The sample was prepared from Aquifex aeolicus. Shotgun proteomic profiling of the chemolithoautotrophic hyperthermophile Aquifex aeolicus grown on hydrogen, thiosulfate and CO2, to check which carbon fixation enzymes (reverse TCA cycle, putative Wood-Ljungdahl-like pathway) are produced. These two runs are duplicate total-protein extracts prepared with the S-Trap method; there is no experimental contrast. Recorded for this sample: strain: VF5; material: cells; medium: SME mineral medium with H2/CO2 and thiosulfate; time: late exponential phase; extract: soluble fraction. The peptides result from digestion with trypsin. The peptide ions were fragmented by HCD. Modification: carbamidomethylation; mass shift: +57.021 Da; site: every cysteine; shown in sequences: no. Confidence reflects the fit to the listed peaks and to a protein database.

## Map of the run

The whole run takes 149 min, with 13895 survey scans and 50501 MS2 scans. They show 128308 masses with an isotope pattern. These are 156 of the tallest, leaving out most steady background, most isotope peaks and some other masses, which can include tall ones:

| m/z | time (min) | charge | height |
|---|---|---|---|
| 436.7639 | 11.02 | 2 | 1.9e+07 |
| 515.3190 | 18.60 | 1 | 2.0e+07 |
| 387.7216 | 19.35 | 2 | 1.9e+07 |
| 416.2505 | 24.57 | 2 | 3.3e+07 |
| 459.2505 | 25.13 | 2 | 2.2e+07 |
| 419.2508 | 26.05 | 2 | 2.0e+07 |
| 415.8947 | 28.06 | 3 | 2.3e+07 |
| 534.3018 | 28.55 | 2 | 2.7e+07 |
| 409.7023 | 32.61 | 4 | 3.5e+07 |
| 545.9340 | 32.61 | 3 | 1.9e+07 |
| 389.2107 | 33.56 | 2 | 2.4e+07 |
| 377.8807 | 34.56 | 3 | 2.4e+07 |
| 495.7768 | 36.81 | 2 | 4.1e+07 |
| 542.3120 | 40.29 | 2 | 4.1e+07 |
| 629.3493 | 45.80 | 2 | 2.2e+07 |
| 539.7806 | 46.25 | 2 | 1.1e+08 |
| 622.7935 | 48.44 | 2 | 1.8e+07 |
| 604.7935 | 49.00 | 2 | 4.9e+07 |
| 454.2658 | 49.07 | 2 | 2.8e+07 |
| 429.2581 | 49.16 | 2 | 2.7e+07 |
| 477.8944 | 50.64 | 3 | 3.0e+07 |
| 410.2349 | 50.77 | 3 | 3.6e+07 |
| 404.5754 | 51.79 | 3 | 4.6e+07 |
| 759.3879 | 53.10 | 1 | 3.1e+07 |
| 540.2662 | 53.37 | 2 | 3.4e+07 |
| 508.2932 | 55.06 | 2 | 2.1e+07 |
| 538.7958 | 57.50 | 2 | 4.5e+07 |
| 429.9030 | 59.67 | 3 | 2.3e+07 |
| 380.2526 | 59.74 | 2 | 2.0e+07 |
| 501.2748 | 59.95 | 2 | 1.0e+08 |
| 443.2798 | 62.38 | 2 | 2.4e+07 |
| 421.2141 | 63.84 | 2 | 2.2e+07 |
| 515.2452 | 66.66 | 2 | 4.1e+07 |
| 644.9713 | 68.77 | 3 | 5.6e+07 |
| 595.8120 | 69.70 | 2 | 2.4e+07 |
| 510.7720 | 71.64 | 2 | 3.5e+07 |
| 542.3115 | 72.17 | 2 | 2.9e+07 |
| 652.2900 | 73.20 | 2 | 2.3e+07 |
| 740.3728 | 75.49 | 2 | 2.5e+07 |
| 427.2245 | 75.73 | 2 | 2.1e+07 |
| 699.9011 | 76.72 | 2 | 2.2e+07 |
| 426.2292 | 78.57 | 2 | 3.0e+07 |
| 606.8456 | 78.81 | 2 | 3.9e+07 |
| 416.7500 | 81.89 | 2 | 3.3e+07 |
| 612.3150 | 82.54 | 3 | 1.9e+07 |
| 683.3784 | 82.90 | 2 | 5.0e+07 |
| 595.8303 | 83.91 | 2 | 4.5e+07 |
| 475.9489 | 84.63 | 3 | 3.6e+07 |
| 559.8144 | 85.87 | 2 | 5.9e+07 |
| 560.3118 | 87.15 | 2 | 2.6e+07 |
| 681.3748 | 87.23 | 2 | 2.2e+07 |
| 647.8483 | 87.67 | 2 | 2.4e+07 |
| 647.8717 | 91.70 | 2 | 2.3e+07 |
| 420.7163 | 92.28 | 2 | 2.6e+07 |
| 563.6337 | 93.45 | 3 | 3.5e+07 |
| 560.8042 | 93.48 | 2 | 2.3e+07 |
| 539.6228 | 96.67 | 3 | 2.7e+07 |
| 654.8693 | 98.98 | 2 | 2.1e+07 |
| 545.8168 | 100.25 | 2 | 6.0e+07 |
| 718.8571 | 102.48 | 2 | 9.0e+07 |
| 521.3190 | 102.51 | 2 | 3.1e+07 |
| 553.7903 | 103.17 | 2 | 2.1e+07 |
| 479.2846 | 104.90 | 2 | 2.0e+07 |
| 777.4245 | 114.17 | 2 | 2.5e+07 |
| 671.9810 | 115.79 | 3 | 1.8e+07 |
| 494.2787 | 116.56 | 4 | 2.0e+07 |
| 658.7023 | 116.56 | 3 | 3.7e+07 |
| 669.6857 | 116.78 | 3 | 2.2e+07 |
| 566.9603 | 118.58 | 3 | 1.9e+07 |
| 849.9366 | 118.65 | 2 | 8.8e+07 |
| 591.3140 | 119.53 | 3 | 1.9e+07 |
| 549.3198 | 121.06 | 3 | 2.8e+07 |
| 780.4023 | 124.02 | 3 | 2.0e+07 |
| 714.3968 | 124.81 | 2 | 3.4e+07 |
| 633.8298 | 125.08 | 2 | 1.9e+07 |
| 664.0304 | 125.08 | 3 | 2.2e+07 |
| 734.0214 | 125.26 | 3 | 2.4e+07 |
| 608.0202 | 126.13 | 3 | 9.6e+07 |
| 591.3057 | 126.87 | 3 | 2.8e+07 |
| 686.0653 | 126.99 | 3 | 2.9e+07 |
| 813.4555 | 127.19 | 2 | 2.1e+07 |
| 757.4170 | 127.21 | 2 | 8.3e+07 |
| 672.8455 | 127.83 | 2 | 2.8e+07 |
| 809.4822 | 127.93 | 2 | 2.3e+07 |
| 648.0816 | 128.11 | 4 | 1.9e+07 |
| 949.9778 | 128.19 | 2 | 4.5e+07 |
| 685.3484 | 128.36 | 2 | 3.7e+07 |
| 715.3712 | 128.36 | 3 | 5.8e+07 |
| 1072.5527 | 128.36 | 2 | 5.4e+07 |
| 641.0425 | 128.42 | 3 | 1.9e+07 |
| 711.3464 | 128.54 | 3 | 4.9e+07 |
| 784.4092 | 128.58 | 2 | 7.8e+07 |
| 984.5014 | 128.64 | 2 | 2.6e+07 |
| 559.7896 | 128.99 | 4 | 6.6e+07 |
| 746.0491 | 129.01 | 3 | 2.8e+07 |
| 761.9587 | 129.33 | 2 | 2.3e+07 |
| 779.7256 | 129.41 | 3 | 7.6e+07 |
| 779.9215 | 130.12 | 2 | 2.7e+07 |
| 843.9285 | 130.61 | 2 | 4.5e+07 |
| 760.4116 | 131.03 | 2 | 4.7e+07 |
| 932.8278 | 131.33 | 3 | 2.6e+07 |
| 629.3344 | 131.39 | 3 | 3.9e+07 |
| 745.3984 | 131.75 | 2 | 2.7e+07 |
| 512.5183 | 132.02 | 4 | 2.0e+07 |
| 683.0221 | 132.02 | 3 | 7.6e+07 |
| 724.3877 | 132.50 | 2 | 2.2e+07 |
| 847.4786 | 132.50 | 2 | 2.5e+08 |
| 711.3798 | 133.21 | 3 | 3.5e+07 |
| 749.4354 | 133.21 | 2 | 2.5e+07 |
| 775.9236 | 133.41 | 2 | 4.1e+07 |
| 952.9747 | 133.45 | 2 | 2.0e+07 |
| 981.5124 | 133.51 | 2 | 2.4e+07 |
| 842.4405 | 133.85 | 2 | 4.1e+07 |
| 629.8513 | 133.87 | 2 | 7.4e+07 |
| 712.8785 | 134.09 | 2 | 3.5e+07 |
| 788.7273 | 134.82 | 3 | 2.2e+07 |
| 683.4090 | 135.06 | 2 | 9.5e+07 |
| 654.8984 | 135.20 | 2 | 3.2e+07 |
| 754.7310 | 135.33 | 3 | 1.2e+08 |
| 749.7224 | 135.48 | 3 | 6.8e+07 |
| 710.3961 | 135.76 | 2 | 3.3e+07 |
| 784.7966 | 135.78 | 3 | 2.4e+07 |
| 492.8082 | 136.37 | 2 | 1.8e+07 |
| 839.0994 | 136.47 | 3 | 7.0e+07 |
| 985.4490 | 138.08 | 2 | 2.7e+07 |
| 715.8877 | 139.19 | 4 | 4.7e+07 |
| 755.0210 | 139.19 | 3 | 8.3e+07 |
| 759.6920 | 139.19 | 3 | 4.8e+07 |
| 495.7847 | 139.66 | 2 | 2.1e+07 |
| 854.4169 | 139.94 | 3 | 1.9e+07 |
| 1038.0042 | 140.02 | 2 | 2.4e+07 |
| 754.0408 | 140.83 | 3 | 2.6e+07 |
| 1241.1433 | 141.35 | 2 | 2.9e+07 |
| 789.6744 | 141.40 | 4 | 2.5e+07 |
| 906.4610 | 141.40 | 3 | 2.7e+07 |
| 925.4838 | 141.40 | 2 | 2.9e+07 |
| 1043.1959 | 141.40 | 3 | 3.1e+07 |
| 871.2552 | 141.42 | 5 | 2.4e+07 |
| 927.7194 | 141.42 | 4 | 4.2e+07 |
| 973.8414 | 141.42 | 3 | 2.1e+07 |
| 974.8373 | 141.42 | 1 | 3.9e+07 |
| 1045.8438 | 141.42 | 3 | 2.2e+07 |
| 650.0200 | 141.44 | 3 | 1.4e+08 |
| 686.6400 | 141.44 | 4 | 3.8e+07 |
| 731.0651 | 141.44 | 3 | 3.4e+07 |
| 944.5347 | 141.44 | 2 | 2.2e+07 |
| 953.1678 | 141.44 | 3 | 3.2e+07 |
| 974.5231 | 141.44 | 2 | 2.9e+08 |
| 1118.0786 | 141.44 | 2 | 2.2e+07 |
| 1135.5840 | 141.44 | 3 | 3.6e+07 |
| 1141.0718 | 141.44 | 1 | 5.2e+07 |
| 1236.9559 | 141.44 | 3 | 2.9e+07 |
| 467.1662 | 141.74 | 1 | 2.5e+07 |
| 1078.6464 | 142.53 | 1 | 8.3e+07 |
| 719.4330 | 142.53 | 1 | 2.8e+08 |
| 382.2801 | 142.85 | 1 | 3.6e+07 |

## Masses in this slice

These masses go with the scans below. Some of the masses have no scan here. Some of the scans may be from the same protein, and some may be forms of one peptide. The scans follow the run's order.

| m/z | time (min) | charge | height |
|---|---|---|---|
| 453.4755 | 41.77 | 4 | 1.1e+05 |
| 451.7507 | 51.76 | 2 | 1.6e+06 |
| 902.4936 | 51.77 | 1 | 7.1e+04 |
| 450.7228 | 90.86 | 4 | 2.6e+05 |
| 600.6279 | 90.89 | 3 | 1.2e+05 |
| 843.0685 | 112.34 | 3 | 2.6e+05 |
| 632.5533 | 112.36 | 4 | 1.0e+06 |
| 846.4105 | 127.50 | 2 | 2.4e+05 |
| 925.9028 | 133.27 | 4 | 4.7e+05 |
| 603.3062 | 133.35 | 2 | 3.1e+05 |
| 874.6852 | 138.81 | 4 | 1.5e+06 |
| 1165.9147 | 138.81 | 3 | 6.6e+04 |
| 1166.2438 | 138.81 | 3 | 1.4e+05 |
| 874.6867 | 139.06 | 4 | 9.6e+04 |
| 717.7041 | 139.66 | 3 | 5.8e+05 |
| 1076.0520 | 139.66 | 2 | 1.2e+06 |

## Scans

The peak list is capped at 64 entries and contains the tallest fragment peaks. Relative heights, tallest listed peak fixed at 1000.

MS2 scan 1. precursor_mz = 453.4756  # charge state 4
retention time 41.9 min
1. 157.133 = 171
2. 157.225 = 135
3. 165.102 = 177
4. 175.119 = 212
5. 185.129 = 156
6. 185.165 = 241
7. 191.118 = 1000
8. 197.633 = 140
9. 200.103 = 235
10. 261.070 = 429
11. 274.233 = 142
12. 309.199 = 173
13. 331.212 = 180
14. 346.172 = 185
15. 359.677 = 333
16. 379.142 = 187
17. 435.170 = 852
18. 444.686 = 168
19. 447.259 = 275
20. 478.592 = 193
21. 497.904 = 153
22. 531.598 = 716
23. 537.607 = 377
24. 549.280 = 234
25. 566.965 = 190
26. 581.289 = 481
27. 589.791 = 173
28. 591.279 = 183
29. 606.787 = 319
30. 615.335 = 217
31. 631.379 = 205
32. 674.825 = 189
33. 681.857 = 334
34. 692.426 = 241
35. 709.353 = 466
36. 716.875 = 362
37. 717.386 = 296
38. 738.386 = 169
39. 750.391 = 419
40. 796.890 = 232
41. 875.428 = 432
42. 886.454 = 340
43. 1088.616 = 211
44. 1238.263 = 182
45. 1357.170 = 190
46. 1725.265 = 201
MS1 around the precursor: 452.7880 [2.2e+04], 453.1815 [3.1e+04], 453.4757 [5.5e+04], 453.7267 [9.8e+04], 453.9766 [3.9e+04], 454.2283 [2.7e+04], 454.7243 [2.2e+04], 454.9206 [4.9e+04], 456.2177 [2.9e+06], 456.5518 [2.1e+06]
Matched peaks: 581.289 = y5, 359.677 = y6^2, 716.875 = y13^2, 796.890 = y14^2, 531.598 = y14^3, 379.142 = b3, 606.787 = b11-H2O^2, 191.118 = a2
Proposed peptide: AFCAVRPPGHHAEYAK - toss-up
Protein: Acetoin utilization protein (acuC2, O67877), if the peptide is right

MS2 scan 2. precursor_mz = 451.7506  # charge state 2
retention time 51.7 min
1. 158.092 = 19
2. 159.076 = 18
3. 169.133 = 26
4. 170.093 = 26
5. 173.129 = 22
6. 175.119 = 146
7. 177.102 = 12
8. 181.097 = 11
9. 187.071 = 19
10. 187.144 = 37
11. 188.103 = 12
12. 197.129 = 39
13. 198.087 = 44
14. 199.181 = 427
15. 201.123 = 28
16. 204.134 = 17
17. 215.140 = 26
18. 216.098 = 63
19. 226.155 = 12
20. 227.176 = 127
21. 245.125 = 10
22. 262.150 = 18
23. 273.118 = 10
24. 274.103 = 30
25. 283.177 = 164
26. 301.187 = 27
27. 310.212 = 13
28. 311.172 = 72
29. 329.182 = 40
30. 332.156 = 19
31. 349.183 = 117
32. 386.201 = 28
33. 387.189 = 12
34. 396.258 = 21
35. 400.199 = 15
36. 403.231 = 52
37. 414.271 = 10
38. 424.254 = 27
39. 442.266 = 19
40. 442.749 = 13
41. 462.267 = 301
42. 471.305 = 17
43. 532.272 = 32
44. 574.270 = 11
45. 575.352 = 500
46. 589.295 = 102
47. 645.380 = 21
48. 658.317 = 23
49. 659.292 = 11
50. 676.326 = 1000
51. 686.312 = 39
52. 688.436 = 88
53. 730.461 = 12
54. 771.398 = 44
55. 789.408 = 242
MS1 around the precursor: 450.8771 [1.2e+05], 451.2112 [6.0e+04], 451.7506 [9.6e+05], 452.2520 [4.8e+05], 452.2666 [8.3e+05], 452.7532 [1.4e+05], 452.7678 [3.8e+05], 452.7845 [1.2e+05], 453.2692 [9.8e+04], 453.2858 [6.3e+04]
Matched peaks: 175.119 = y1, 403.231 = y3, 532.272 = y4, 589.295 = y5, 676.326 = y6, 789.408 = y7, 227.176 = b2, 158.092 = y1-NH3, 273.118 = y2-NH3, 386.201 = y3-NH3, 658.317 = y6-H2O, 771.398 = y7-H2O, 199.181 = a2, 442.749 = precursor-H2O^2, 159.076 = int. GE-CO, 173.129 = int. LS-CO, 187.071 = int. GE, 201.123 = int. LS, 274.103 = int. SGE, 387.189 = int. LSGE
Proposed peptide: ILSGELDR - near certain
Protein: Acetoin utilization protein (acuC2, O67877)
Looks chimeric with: GGTILLSSR/2 at m/z 452.27, with 216.098 = b3, 262.150 = y2, 329.182 = b4, 349.183 = y3, 442.266 = b5, 462.267 = y4, 575.352 = y5, 688.436 = y6

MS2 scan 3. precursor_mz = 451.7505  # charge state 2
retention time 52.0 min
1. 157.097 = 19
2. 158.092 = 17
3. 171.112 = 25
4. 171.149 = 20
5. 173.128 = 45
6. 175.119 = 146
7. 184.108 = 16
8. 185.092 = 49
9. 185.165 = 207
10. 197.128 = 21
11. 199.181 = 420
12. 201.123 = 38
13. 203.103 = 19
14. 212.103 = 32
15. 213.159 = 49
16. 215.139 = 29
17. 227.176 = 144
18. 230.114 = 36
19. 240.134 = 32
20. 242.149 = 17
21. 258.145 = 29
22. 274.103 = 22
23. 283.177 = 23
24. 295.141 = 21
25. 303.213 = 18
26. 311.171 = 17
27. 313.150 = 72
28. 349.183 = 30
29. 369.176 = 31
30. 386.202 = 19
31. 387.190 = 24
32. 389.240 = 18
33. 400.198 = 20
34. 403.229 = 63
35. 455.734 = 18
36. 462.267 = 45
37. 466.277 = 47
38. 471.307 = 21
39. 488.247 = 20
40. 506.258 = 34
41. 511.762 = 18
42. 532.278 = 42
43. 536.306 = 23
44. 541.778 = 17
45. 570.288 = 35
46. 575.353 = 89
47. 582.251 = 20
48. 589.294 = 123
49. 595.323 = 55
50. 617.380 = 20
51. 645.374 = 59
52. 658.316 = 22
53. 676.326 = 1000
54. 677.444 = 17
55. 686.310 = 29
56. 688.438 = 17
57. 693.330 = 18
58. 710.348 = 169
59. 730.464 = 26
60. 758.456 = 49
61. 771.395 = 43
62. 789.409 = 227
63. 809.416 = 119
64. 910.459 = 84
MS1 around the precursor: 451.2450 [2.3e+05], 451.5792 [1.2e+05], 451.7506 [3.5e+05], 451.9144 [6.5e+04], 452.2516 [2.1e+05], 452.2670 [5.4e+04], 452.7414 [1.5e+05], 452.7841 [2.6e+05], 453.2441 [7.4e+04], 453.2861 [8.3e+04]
Same precursor as scan 2 and at about the same time. Shared peaks include scan 2's b2, y1, y3, y4, y5, y6 and y7.
Matched peaks: 175.119 = y1, 403.229 = y3, 532.278 = y4, 589.294 = y5, 676.326 = y6, 789.409 = y7, 227.176 = b2, 158.092 = y1-NH3, 386.202 = y3-NH3, 658.316 = y6-H2O, 771.395 = y7-H2O, 199.181 = a2, 173.128 = int. LS-CO, 201.123 = int. LS, 240.134 = int. LSG-H2O, 258.145 = int. LSG, 274.103 = int. SGE, 387.190 = int. LSGE
Proposed peptide: ILSGELDR - near certain
Protein: Acetoin utilization protein (acuC2, O67877)
Looks chimeric with: VIGATTVDEYRK/3 at m/z 451.25, with 213.159 = b2, 303.213 = y2, 466.277 = y3, 595.323 = y4, 710.348 = y5, 809.416 = y6, 910.459 = y7

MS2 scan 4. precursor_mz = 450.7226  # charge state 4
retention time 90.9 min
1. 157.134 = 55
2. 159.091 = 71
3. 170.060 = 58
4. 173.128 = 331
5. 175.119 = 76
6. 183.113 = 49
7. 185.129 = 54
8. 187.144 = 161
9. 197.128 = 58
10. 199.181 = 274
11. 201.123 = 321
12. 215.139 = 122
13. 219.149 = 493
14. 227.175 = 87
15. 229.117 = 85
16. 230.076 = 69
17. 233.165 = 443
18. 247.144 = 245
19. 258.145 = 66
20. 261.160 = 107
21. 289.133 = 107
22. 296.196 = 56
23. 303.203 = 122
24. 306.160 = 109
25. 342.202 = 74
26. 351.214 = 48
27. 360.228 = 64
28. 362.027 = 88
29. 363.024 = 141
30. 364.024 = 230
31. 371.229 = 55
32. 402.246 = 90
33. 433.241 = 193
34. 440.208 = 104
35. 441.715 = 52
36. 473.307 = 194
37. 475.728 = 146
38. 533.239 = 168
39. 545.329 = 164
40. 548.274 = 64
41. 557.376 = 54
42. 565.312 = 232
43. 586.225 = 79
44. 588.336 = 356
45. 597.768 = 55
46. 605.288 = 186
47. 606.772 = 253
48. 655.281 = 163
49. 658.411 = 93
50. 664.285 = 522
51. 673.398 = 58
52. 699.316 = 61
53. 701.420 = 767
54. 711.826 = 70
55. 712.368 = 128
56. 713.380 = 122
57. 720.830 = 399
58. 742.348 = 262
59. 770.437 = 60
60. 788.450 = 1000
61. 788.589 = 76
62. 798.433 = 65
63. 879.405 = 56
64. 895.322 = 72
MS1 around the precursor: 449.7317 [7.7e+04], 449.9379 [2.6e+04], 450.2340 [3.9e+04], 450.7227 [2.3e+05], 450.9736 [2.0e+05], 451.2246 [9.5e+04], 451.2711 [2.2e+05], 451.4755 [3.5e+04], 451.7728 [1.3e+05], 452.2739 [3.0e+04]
Matched peaks: 433.241 = y4, 605.288 = y6, 742.348 = y7, 879.405 = y8, 440.208 = y8^2, 475.728 = y9^2, 533.239 = y10^2, 606.772 = y11^2, 664.285 = y12^2, 720.830 = y13^2, 247.144 = b2, 360.228 = b3, 473.307 = b4, 588.336 = b5, 258.145 = y2-NH3, 597.768 = y11-H2O^2, 655.281 = y12-H2O^2, 711.826 = y13-H2O^2, 219.149 = a2, 230.076 = int. GN[Deamidated]G, 342.202 = int. IID
Proposed peptide: VFIIDFDAHHGN[Deamidated]GTQK - near certain
Protein: Acetoin utilization protein (acuC2, O67877)

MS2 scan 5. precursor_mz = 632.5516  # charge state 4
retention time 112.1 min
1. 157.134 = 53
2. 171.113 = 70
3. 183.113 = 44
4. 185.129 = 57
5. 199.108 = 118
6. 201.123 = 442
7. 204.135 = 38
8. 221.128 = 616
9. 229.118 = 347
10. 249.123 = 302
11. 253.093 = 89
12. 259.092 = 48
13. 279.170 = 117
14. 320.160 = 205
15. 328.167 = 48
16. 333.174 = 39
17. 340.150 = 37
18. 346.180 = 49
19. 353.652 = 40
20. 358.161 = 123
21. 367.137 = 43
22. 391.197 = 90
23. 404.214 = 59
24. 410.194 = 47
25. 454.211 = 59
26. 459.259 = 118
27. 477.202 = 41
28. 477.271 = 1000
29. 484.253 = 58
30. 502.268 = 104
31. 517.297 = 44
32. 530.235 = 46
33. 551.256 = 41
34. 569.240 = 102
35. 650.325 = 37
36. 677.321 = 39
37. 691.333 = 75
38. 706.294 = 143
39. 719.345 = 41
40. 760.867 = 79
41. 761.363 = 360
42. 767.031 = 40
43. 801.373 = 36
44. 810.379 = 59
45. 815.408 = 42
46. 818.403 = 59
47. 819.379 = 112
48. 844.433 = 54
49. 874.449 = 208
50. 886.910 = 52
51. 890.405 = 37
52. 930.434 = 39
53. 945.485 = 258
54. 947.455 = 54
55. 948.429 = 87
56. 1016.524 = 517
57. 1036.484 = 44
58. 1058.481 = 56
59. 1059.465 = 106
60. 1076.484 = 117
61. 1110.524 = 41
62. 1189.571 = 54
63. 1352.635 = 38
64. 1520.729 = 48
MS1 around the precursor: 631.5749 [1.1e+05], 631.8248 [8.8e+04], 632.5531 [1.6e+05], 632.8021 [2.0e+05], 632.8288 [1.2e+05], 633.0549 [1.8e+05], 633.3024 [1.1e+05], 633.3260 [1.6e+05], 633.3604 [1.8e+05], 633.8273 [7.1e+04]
Matched peaks: 454.211 = y3, 569.240 = y4, 706.294 = y5, 353.652 = y5^2, 819.379 = y6, 410.194 = y6^2, 948.429 = y7, 1076.484 = y8, 1189.571 = y9, 1352.635 = y10, 1520.729 = y12, 760.867 = y12^2, 886.910 = y14^2, 767.031 = y19^3, 229.118 = b2, 358.161 = b3, 801.373 = y6-H2O, 1058.481 = y8-H2O, 1059.465 = y8-NH3, 530.235 = y8-NH3^2, 340.150 = b3-H2O, 874.449 = b8-H2O, 201.123 = a2, 367.137 = int. NHD
Proposed peptide: VEEVALNHDPAYIQEIHDFCK - near certain
Protein: Acetoin utilization protein (acuC2, O67877)
Looks chimeric with: TFAAIEDIAEGK/2 at m/z 632.83, with 204.135 = y2, 249.123 = b2, 320.160 = b3, 333.174 = y3, 391.197 = b4, 404.214 = y4, 517.297 = y5, 761.363 = y7, 945.485 = y9, 1016.524 = y10

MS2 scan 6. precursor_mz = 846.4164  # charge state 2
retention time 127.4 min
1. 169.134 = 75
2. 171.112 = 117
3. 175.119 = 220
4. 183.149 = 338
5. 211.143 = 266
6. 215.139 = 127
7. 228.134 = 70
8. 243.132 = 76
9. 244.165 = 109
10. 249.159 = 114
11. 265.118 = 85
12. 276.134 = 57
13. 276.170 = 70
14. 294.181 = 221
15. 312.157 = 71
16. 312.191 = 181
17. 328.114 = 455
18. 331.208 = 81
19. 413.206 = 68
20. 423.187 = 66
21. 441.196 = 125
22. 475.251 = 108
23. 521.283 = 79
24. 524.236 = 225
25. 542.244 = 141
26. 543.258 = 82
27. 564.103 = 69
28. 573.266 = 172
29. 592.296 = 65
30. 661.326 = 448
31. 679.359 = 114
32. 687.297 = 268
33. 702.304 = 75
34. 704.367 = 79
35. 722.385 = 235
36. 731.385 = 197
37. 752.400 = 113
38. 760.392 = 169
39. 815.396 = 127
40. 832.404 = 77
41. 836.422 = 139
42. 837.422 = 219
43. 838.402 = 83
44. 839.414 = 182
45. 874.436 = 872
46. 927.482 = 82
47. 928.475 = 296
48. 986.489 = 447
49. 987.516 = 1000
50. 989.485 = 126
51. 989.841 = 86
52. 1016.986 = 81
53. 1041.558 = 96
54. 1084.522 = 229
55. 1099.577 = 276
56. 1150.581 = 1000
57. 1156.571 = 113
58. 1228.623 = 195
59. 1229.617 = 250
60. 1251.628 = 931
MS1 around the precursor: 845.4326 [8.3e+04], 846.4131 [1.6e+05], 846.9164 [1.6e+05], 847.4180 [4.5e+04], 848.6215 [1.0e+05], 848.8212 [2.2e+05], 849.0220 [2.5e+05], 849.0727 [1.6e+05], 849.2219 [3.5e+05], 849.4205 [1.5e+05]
Matched peaks: 175.119 = y1, 331.208 = y3, 661.326 = y6, 760.392 = y7, 874.436 = y8, 987.516 = y9, 1150.581 = y10, 1251.628 = y11, 731.385 = y13^2, 328.114 = b3, 441.196 = b4, 542.244 = b5, 722.385 = y13-H2O^2, 423.187 = b4-H2O, 524.236 = b5-H2O, 687.297 = b6-H2O, 183.149 = int. PL-CO, 211.143 = int. PL, 215.139 = int. LT, 228.134 = int. LN, 265.118 = int. TY, 294.181 = int. PLT-H2O, 312.191 = int. PLT, 475.251 = int. PLTY
Proposed peptide: DDPLTYLNVSNEGVR - near certain
Protein: Acetoin utilization protein (acuC2, O67877)

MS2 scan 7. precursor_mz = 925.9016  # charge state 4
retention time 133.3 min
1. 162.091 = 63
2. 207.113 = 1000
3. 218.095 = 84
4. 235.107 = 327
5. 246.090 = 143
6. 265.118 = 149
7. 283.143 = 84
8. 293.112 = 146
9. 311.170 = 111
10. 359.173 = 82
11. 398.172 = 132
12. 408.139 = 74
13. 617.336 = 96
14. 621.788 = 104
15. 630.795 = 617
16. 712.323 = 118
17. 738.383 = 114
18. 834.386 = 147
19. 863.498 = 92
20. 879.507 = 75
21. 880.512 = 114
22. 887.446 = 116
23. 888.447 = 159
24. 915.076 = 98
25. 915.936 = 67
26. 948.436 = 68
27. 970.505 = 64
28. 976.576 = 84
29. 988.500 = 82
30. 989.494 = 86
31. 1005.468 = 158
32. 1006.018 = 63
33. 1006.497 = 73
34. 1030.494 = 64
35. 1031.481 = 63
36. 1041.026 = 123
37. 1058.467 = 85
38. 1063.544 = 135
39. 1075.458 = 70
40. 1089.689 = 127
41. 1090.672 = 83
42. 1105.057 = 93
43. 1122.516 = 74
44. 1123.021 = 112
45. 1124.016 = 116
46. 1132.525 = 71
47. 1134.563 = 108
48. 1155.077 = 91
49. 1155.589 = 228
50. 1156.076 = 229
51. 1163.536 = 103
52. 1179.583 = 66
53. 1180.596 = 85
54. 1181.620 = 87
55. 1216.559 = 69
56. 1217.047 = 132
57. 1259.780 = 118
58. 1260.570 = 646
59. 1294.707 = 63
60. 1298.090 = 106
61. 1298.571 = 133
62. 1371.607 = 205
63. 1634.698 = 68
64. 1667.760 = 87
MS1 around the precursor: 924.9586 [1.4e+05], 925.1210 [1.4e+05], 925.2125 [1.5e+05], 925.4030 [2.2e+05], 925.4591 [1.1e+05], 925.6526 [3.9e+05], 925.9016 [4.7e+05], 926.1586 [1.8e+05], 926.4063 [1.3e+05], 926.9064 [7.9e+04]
Matched peaks: 617.336 = y6, 948.436 = y9, 1005.468 = y10, 1163.536 = y12, 1260.570 = y13, 630.795 = y13^2, 712.323 = y14^2, 1667.760 = y16, 834.386 = y16^2, 1216.559 = y22^2, 1298.090 = y23^2, 1371.607 = y24^2, 235.107 = b2, 398.172 = b3, 621.788 = y13-H2O^2, 207.113 = a2, 265.118 = int. YE-CO, 293.112 = int. YE, 408.139 = int. YED
Proposed peptide: SFYEDDTVFYFSTHEYPFYPGTGSEDERGAGK as its M+2 isotope - very likely
Protein: Acetoin utilization protein (acuC2, O67877)

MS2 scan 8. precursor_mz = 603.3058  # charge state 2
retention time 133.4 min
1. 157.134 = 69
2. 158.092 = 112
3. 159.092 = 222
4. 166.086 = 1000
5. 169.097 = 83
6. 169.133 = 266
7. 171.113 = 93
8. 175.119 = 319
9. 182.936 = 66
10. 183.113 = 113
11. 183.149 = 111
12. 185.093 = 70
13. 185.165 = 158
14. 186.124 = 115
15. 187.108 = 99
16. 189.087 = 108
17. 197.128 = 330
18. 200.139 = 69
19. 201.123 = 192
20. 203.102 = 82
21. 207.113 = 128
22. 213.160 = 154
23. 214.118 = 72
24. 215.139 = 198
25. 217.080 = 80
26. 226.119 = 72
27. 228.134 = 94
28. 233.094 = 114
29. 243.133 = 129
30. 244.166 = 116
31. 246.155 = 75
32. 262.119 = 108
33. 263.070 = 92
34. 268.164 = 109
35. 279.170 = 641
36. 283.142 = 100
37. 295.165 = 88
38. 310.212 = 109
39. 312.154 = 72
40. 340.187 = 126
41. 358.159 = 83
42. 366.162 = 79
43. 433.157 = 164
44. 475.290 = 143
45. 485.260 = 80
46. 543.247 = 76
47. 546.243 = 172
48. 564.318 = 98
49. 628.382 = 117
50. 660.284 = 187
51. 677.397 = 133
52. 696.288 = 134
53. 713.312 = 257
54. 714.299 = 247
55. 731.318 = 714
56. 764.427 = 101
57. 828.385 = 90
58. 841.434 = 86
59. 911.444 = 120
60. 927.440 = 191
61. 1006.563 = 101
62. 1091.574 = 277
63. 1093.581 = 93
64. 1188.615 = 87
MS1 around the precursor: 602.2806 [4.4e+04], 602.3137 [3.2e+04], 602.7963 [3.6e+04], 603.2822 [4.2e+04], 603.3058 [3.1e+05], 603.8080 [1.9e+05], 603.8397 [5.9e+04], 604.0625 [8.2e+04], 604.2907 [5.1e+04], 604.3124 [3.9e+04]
Matched peaks: 166.086 = y1, 279.170 = y2, 475.290 = y4, 189.087 = b2, 433.157 = b4, 546.243 = b5, 660.284 = b6, 731.318 = b7, 927.440 = b9, 713.312 = b7-H2O, 714.299 = b7-NH3, 268.164 = int. APV, 283.142 = int. NAP, 310.212 = int. PVL, 358.159 = int. DEL
Proposed peptide: TSDELNAPVLF - near certain
Protein: Acetoin utilization protein (acuC2, O67877)

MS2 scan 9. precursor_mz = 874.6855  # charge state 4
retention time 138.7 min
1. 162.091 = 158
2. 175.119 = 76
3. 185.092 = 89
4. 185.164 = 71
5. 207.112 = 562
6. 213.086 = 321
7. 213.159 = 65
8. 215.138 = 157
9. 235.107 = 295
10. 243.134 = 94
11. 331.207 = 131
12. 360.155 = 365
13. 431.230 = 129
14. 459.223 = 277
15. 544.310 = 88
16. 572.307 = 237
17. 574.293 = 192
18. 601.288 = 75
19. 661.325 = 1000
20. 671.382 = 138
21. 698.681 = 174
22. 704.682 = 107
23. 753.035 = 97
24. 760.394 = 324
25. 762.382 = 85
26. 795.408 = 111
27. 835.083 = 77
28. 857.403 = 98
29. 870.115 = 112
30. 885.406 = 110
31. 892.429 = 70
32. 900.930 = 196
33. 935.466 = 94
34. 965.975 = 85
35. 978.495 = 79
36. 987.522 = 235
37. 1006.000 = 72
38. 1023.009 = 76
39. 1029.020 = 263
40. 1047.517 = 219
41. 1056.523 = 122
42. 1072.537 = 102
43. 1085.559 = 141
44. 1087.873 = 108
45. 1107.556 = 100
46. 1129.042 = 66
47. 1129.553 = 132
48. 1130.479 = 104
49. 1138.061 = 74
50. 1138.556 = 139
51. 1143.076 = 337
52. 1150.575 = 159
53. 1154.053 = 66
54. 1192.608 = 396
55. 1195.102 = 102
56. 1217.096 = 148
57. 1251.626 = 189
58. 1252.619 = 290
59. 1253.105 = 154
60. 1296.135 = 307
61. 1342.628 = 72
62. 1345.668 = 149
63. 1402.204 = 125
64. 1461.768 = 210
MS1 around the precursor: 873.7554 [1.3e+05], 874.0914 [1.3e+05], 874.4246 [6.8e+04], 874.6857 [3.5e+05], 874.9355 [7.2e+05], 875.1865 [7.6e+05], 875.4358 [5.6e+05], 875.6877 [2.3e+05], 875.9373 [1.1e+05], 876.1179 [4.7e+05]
Compared with scan 6, this peptide measures about 1803.89 Da heavier. Recurring here: that scan's y1, y3, y6, y7, y9, y10 and y11.
Matched peaks: 175.119 = y1, 331.207 = y3, 574.293 = y5, 661.325 = y6, 760.394 = y7, 987.522 = y9, 1150.575 = y10, 1251.626 = y11, 1461.768 = y13, 1217.096 = y21^2, 1252.619 = y22^2, 1296.135 = y23^2, 1345.668 = y24^2, 1402.204 = y25^2, 1087.873 = y29^3, 235.107 = b2, 857.403 = y8-NH3, 207.112 = a2, 185.092 = int. SP, 185.164 = int. VL-CO, 213.086 = int. PD, 213.159 = int. VL, 215.138 = int. LT, 360.155 = int. PDF, 459.223 = int. PDFV, 572.307 = int. PDFVL
Proposed peptide: FSPDFVLVSAGYDLHRDDPLTYLNVSNEGVR - near certain
Protein: Acetoin utilization protein (acuC2, O67877)

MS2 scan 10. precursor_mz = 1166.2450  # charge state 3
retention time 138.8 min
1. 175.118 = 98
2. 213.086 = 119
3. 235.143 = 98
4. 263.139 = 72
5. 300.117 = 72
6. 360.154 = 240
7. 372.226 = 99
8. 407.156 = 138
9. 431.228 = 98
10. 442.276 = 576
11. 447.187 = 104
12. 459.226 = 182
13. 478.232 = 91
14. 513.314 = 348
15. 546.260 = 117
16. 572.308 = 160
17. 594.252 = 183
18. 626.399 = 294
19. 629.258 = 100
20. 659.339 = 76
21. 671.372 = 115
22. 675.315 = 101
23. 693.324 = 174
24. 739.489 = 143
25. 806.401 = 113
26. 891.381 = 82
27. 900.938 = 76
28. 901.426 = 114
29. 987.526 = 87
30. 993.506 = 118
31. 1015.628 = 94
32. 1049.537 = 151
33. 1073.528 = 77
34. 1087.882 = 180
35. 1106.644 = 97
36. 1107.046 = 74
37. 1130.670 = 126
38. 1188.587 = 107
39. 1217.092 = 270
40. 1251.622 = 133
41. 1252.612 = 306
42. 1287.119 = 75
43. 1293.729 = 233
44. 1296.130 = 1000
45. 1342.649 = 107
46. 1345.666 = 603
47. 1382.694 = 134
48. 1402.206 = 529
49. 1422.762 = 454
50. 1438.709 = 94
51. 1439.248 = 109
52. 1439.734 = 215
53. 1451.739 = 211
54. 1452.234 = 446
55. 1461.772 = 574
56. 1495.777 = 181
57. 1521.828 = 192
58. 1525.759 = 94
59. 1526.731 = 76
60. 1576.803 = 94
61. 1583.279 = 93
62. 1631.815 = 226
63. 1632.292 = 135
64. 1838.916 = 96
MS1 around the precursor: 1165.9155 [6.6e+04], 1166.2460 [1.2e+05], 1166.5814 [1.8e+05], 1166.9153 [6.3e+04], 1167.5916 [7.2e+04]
Matched peaks: 175.118 = y1, 987.526 = y9, 1251.622 = y11, 1461.772 = y13, 1576.803 = y14, 1049.537 = y18^2, 1107.046 = y19^2, 1188.587 = y20^2, 1217.092 = y21^2, 1252.612 = y22^2, 1296.130 = y23^2, 1345.666 = y24^2, 1402.206 = y25^2, 1451.739 = y26^2, 1087.882 = y29^3, 447.187 = b4, 594.252 = b5, 693.324 = b6, 806.401 = b7, 1583.279 = b28^2, 1287.119 = y23-H2O^2, 675.315 = b6-H2O, 213.086 = int. PD, 300.117 = int. SPD, 360.154 = int. PDF, 407.156 = int. AGYD, 459.226 = int. PDFV, 572.308 = int. PDFVL, 671.372 = int. PDFVLV, 1452.234 = y26^2 13C
Proposed peptide: FSPDFVLVSAGYDLHRDDPLTYLNVSNEGVR as its M+1 isotope - near certain
Protein: Acetoin utilization protein (acuC2, O67877)

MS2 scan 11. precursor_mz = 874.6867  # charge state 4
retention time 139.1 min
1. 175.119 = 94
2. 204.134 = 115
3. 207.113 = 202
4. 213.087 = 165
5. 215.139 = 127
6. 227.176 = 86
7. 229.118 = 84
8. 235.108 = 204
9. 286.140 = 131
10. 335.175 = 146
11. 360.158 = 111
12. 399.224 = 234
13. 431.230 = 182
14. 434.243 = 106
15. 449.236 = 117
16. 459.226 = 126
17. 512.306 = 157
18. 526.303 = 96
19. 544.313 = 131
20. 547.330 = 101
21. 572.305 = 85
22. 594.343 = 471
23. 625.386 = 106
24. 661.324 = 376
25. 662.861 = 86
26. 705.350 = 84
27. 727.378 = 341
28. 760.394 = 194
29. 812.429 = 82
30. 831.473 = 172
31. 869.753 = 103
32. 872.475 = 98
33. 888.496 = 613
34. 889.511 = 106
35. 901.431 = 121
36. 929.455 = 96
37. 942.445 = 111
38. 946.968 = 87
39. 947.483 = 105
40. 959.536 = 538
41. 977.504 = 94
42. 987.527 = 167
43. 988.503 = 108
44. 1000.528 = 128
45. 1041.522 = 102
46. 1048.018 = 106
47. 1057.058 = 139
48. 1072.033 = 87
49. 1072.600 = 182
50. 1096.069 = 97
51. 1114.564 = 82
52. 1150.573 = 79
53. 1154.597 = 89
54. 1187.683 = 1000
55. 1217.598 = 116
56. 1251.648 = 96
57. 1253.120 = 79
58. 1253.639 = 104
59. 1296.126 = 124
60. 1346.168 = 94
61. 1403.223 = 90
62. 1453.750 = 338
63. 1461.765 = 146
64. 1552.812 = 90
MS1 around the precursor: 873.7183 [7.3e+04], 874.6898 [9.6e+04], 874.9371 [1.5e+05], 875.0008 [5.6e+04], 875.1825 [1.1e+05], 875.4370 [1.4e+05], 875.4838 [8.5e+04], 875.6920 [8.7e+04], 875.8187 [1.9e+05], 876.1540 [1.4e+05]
Same precursor as scan 9 and at about the same time. The peaks in common include scan 9's y1, y6, y7, y9, y10, y11, y13 and y23^2.
Matched peaks: 175.119 = y1, 661.324 = y6, 760.394 = y7, 987.527 = y9, 1150.573 = y10, 1251.648 = y11, 1461.765 = y13, 1296.126 = y23^2, 235.108 = b2, 207.113 = a2
Proposed peptide: FSPDFVLVSAGYDLHRDDPLTYLNVSNEGVR - very likely
Protein: Acetoin utilization protein (acuC2, O67877)

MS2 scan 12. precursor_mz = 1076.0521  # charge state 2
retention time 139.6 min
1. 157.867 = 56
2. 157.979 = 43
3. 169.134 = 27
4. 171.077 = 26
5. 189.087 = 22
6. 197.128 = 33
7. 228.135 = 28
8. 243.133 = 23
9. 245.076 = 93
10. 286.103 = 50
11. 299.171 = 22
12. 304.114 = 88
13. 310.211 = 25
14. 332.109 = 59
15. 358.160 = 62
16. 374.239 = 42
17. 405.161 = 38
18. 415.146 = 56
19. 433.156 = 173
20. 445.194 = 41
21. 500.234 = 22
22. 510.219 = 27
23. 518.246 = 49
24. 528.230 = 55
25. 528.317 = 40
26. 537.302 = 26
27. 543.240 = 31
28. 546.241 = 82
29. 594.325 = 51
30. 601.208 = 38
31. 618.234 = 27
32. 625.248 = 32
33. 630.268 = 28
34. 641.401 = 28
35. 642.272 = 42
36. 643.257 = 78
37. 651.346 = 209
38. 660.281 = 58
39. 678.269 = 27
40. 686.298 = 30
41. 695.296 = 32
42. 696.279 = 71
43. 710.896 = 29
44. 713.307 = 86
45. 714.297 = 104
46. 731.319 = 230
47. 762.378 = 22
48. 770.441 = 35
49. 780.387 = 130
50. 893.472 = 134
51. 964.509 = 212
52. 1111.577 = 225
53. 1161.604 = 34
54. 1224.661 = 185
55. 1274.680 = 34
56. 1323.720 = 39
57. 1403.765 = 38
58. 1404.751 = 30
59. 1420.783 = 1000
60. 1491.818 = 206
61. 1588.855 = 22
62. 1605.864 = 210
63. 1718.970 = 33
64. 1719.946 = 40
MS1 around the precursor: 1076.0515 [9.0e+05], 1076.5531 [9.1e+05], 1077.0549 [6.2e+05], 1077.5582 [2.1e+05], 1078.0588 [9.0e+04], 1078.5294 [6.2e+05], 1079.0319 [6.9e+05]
Relative to scan 8, the neutral mass is about 945.49 Da heavier. Recurring here: that scan's b2, b4, b5, b6 and b7. Shifted by that mass: scan 8's y1 to 1111.577 (y10 here), y2 to 1224.661 (y11 here), y4 to 1420.783 (y13 here).
Matched peaks: 374.239 = y3, 537.302 = y4, 594.325 = y5, 651.346 = y6, 780.387 = y7, 893.472 = y8, 964.509 = y9, 1111.577 = y10, 1224.661 = y11, 1323.720 = y12, 1420.783 = y13, 710.896 = y13^2, 1491.818 = y14, 1605.864 = y15, 189.087 = b2, 304.114 = b3, 433.156 = b4, 546.241 = b5, 660.281 = b6, 731.319 = b7, 762.378 = y7-H2O, 1403.765 = y13-NH3, 171.077 = b2-H2O, 286.103 = b3-H2O, 415.146 = b4-H2O, 528.230 = b5-H2O, 642.272 = b6-H2O, 643.257 = b6-NH3, 713.307 = b7-H2O, 714.297 = b7-NH3, 405.161 = a4, 518.246 = a5, 169.134 = int. PV-CO, 197.128 = int. PV, 228.135 = int. LN, 243.133 = int. EL, 245.076 = int. DE, 299.171 = int. LNA, 310.211 = int. PVL, 332.109 = int. SDE, 358.160 = int. DEL, 445.194 = int. SDEL, 528.317 = int. PVLFA, 641.401 = int. PVLFAL
Proposed peptide: TSDELNAPVLFALEGGYNLK - near certain
Protein: Acetoin utilization protein (acuC2, O67877)

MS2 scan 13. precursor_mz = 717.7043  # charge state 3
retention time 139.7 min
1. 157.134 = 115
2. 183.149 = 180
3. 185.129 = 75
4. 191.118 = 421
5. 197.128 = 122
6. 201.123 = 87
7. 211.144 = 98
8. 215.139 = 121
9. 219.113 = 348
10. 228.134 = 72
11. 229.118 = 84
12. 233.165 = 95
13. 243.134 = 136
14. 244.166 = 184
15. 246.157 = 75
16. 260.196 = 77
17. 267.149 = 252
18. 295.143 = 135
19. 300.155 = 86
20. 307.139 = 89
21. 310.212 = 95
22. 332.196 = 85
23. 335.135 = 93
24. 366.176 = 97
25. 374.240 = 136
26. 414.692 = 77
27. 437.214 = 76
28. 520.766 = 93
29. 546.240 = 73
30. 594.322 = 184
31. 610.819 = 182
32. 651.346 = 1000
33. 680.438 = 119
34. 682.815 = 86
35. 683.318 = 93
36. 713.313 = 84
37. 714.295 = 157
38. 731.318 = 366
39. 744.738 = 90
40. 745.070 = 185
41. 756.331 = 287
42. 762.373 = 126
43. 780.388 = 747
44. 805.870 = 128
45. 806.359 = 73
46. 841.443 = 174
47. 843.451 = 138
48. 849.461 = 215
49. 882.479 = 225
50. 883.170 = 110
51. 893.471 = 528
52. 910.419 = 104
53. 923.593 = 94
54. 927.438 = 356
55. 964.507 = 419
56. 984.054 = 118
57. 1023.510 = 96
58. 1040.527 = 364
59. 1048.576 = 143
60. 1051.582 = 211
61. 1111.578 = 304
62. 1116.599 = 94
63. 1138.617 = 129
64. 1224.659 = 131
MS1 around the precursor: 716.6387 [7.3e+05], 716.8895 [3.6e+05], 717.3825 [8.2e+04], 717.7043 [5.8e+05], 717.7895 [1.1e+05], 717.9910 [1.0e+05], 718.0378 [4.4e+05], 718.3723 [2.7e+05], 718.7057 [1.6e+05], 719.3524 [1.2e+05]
The same neutral mass as scan 12, at another charge and at about the same time. The peaks in common include scan 12's y3, y5, y6, y7, y8, y9, y10 and y11.
Matched peaks: 260.196 = y2, 374.240 = y3, 594.322 = y5, 651.346 = y6, 780.388 = y7, 893.471 = y8, 964.507 = y9, 1111.578 = y10, 1224.659 = y11, 546.240 = b5, 731.318 = b7, 927.438 = b9, 1040.527 = b10, 762.373 = y7-H2O, 713.313 = b7-H2O, 714.295 = b7-NH3, 910.419 = b9-NH3, 157.134 = int. AL-CO, 185.129 = int. AL, 191.118 = int. FA-CO, 197.128 = int. PV, 215.139 = int. EL-CO, 219.113 = int. FA, 228.134 = int. LN, 243.134 = int. EL, 300.155 = int. LEG, 310.212 = int. PVL, 332.196 = int. LFA, 335.135 = int. GYN
Proposed peptide: TSDELNAPVLFALEGGYNLK - near certain
Protein: Acetoin utilization protein (acuC2, O67877)

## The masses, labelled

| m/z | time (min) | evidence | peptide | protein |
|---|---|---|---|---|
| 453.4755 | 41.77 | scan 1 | AFCAVRPPGHHAEYAK (uncertain) | acuC2, if the peptide is right |
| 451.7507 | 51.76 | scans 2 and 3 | ILSGELDR | acuC2 |
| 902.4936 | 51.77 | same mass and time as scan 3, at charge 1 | ILSGELDR | acuC2 |
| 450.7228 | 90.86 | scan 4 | VFIIDFDAHHGN[Deamidated]GTQK | acuC2 |
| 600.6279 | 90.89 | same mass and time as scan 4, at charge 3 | VFIIDFDAHHGN[Deamidated]GTQK | acuC2 |
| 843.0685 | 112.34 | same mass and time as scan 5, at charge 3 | VEEVALNHDPAYIQEIHDFCK | acuC2 |
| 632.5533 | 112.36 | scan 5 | VEEVALNHDPAYIQEIHDFCK | acuC2 |
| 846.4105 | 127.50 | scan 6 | DDPLTYLNVSNEGVR | acuC2 |
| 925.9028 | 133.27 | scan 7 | SFYEDDTVFYFSTHEYPFYPGTGSEDERGAGK as its M+2 isotope | acuC2 |
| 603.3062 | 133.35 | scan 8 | TSDELNAPVLF | acuC2 |
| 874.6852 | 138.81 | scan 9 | FSPDFVLVSAGYDLHRDDPLTYLNVSNEGVR | acuC2 |
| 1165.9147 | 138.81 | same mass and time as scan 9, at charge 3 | FSPDFVLVSAGYDLHRDDPLTYLNVSNEGVR | acuC2 |
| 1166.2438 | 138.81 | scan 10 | FSPDFVLVSAGYDLHRDDPLTYLNVSNEGVR as its M+1 isotope | acuC2 |
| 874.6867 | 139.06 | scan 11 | FSPDFVLVSAGYDLHRDDPLTYLNVSNEGVR | acuC2 |
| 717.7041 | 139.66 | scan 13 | TSDELNAPVLFALEGGYNLK | acuC2 |
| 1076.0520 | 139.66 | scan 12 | TSDELNAPVLFALEGGYNLK | acuC2 |

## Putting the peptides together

- Scans 2, 3, 4, 5, 6, 7, 8, 9, 10, 11, 12 and 13: 8 peptides of Acetoin utilization protein (acuC2, O67877). These scans cover residues 53-73, 107-114, 156-203, 237-267 and 276-295 of its 310 residues. Scan 1 may belong here too.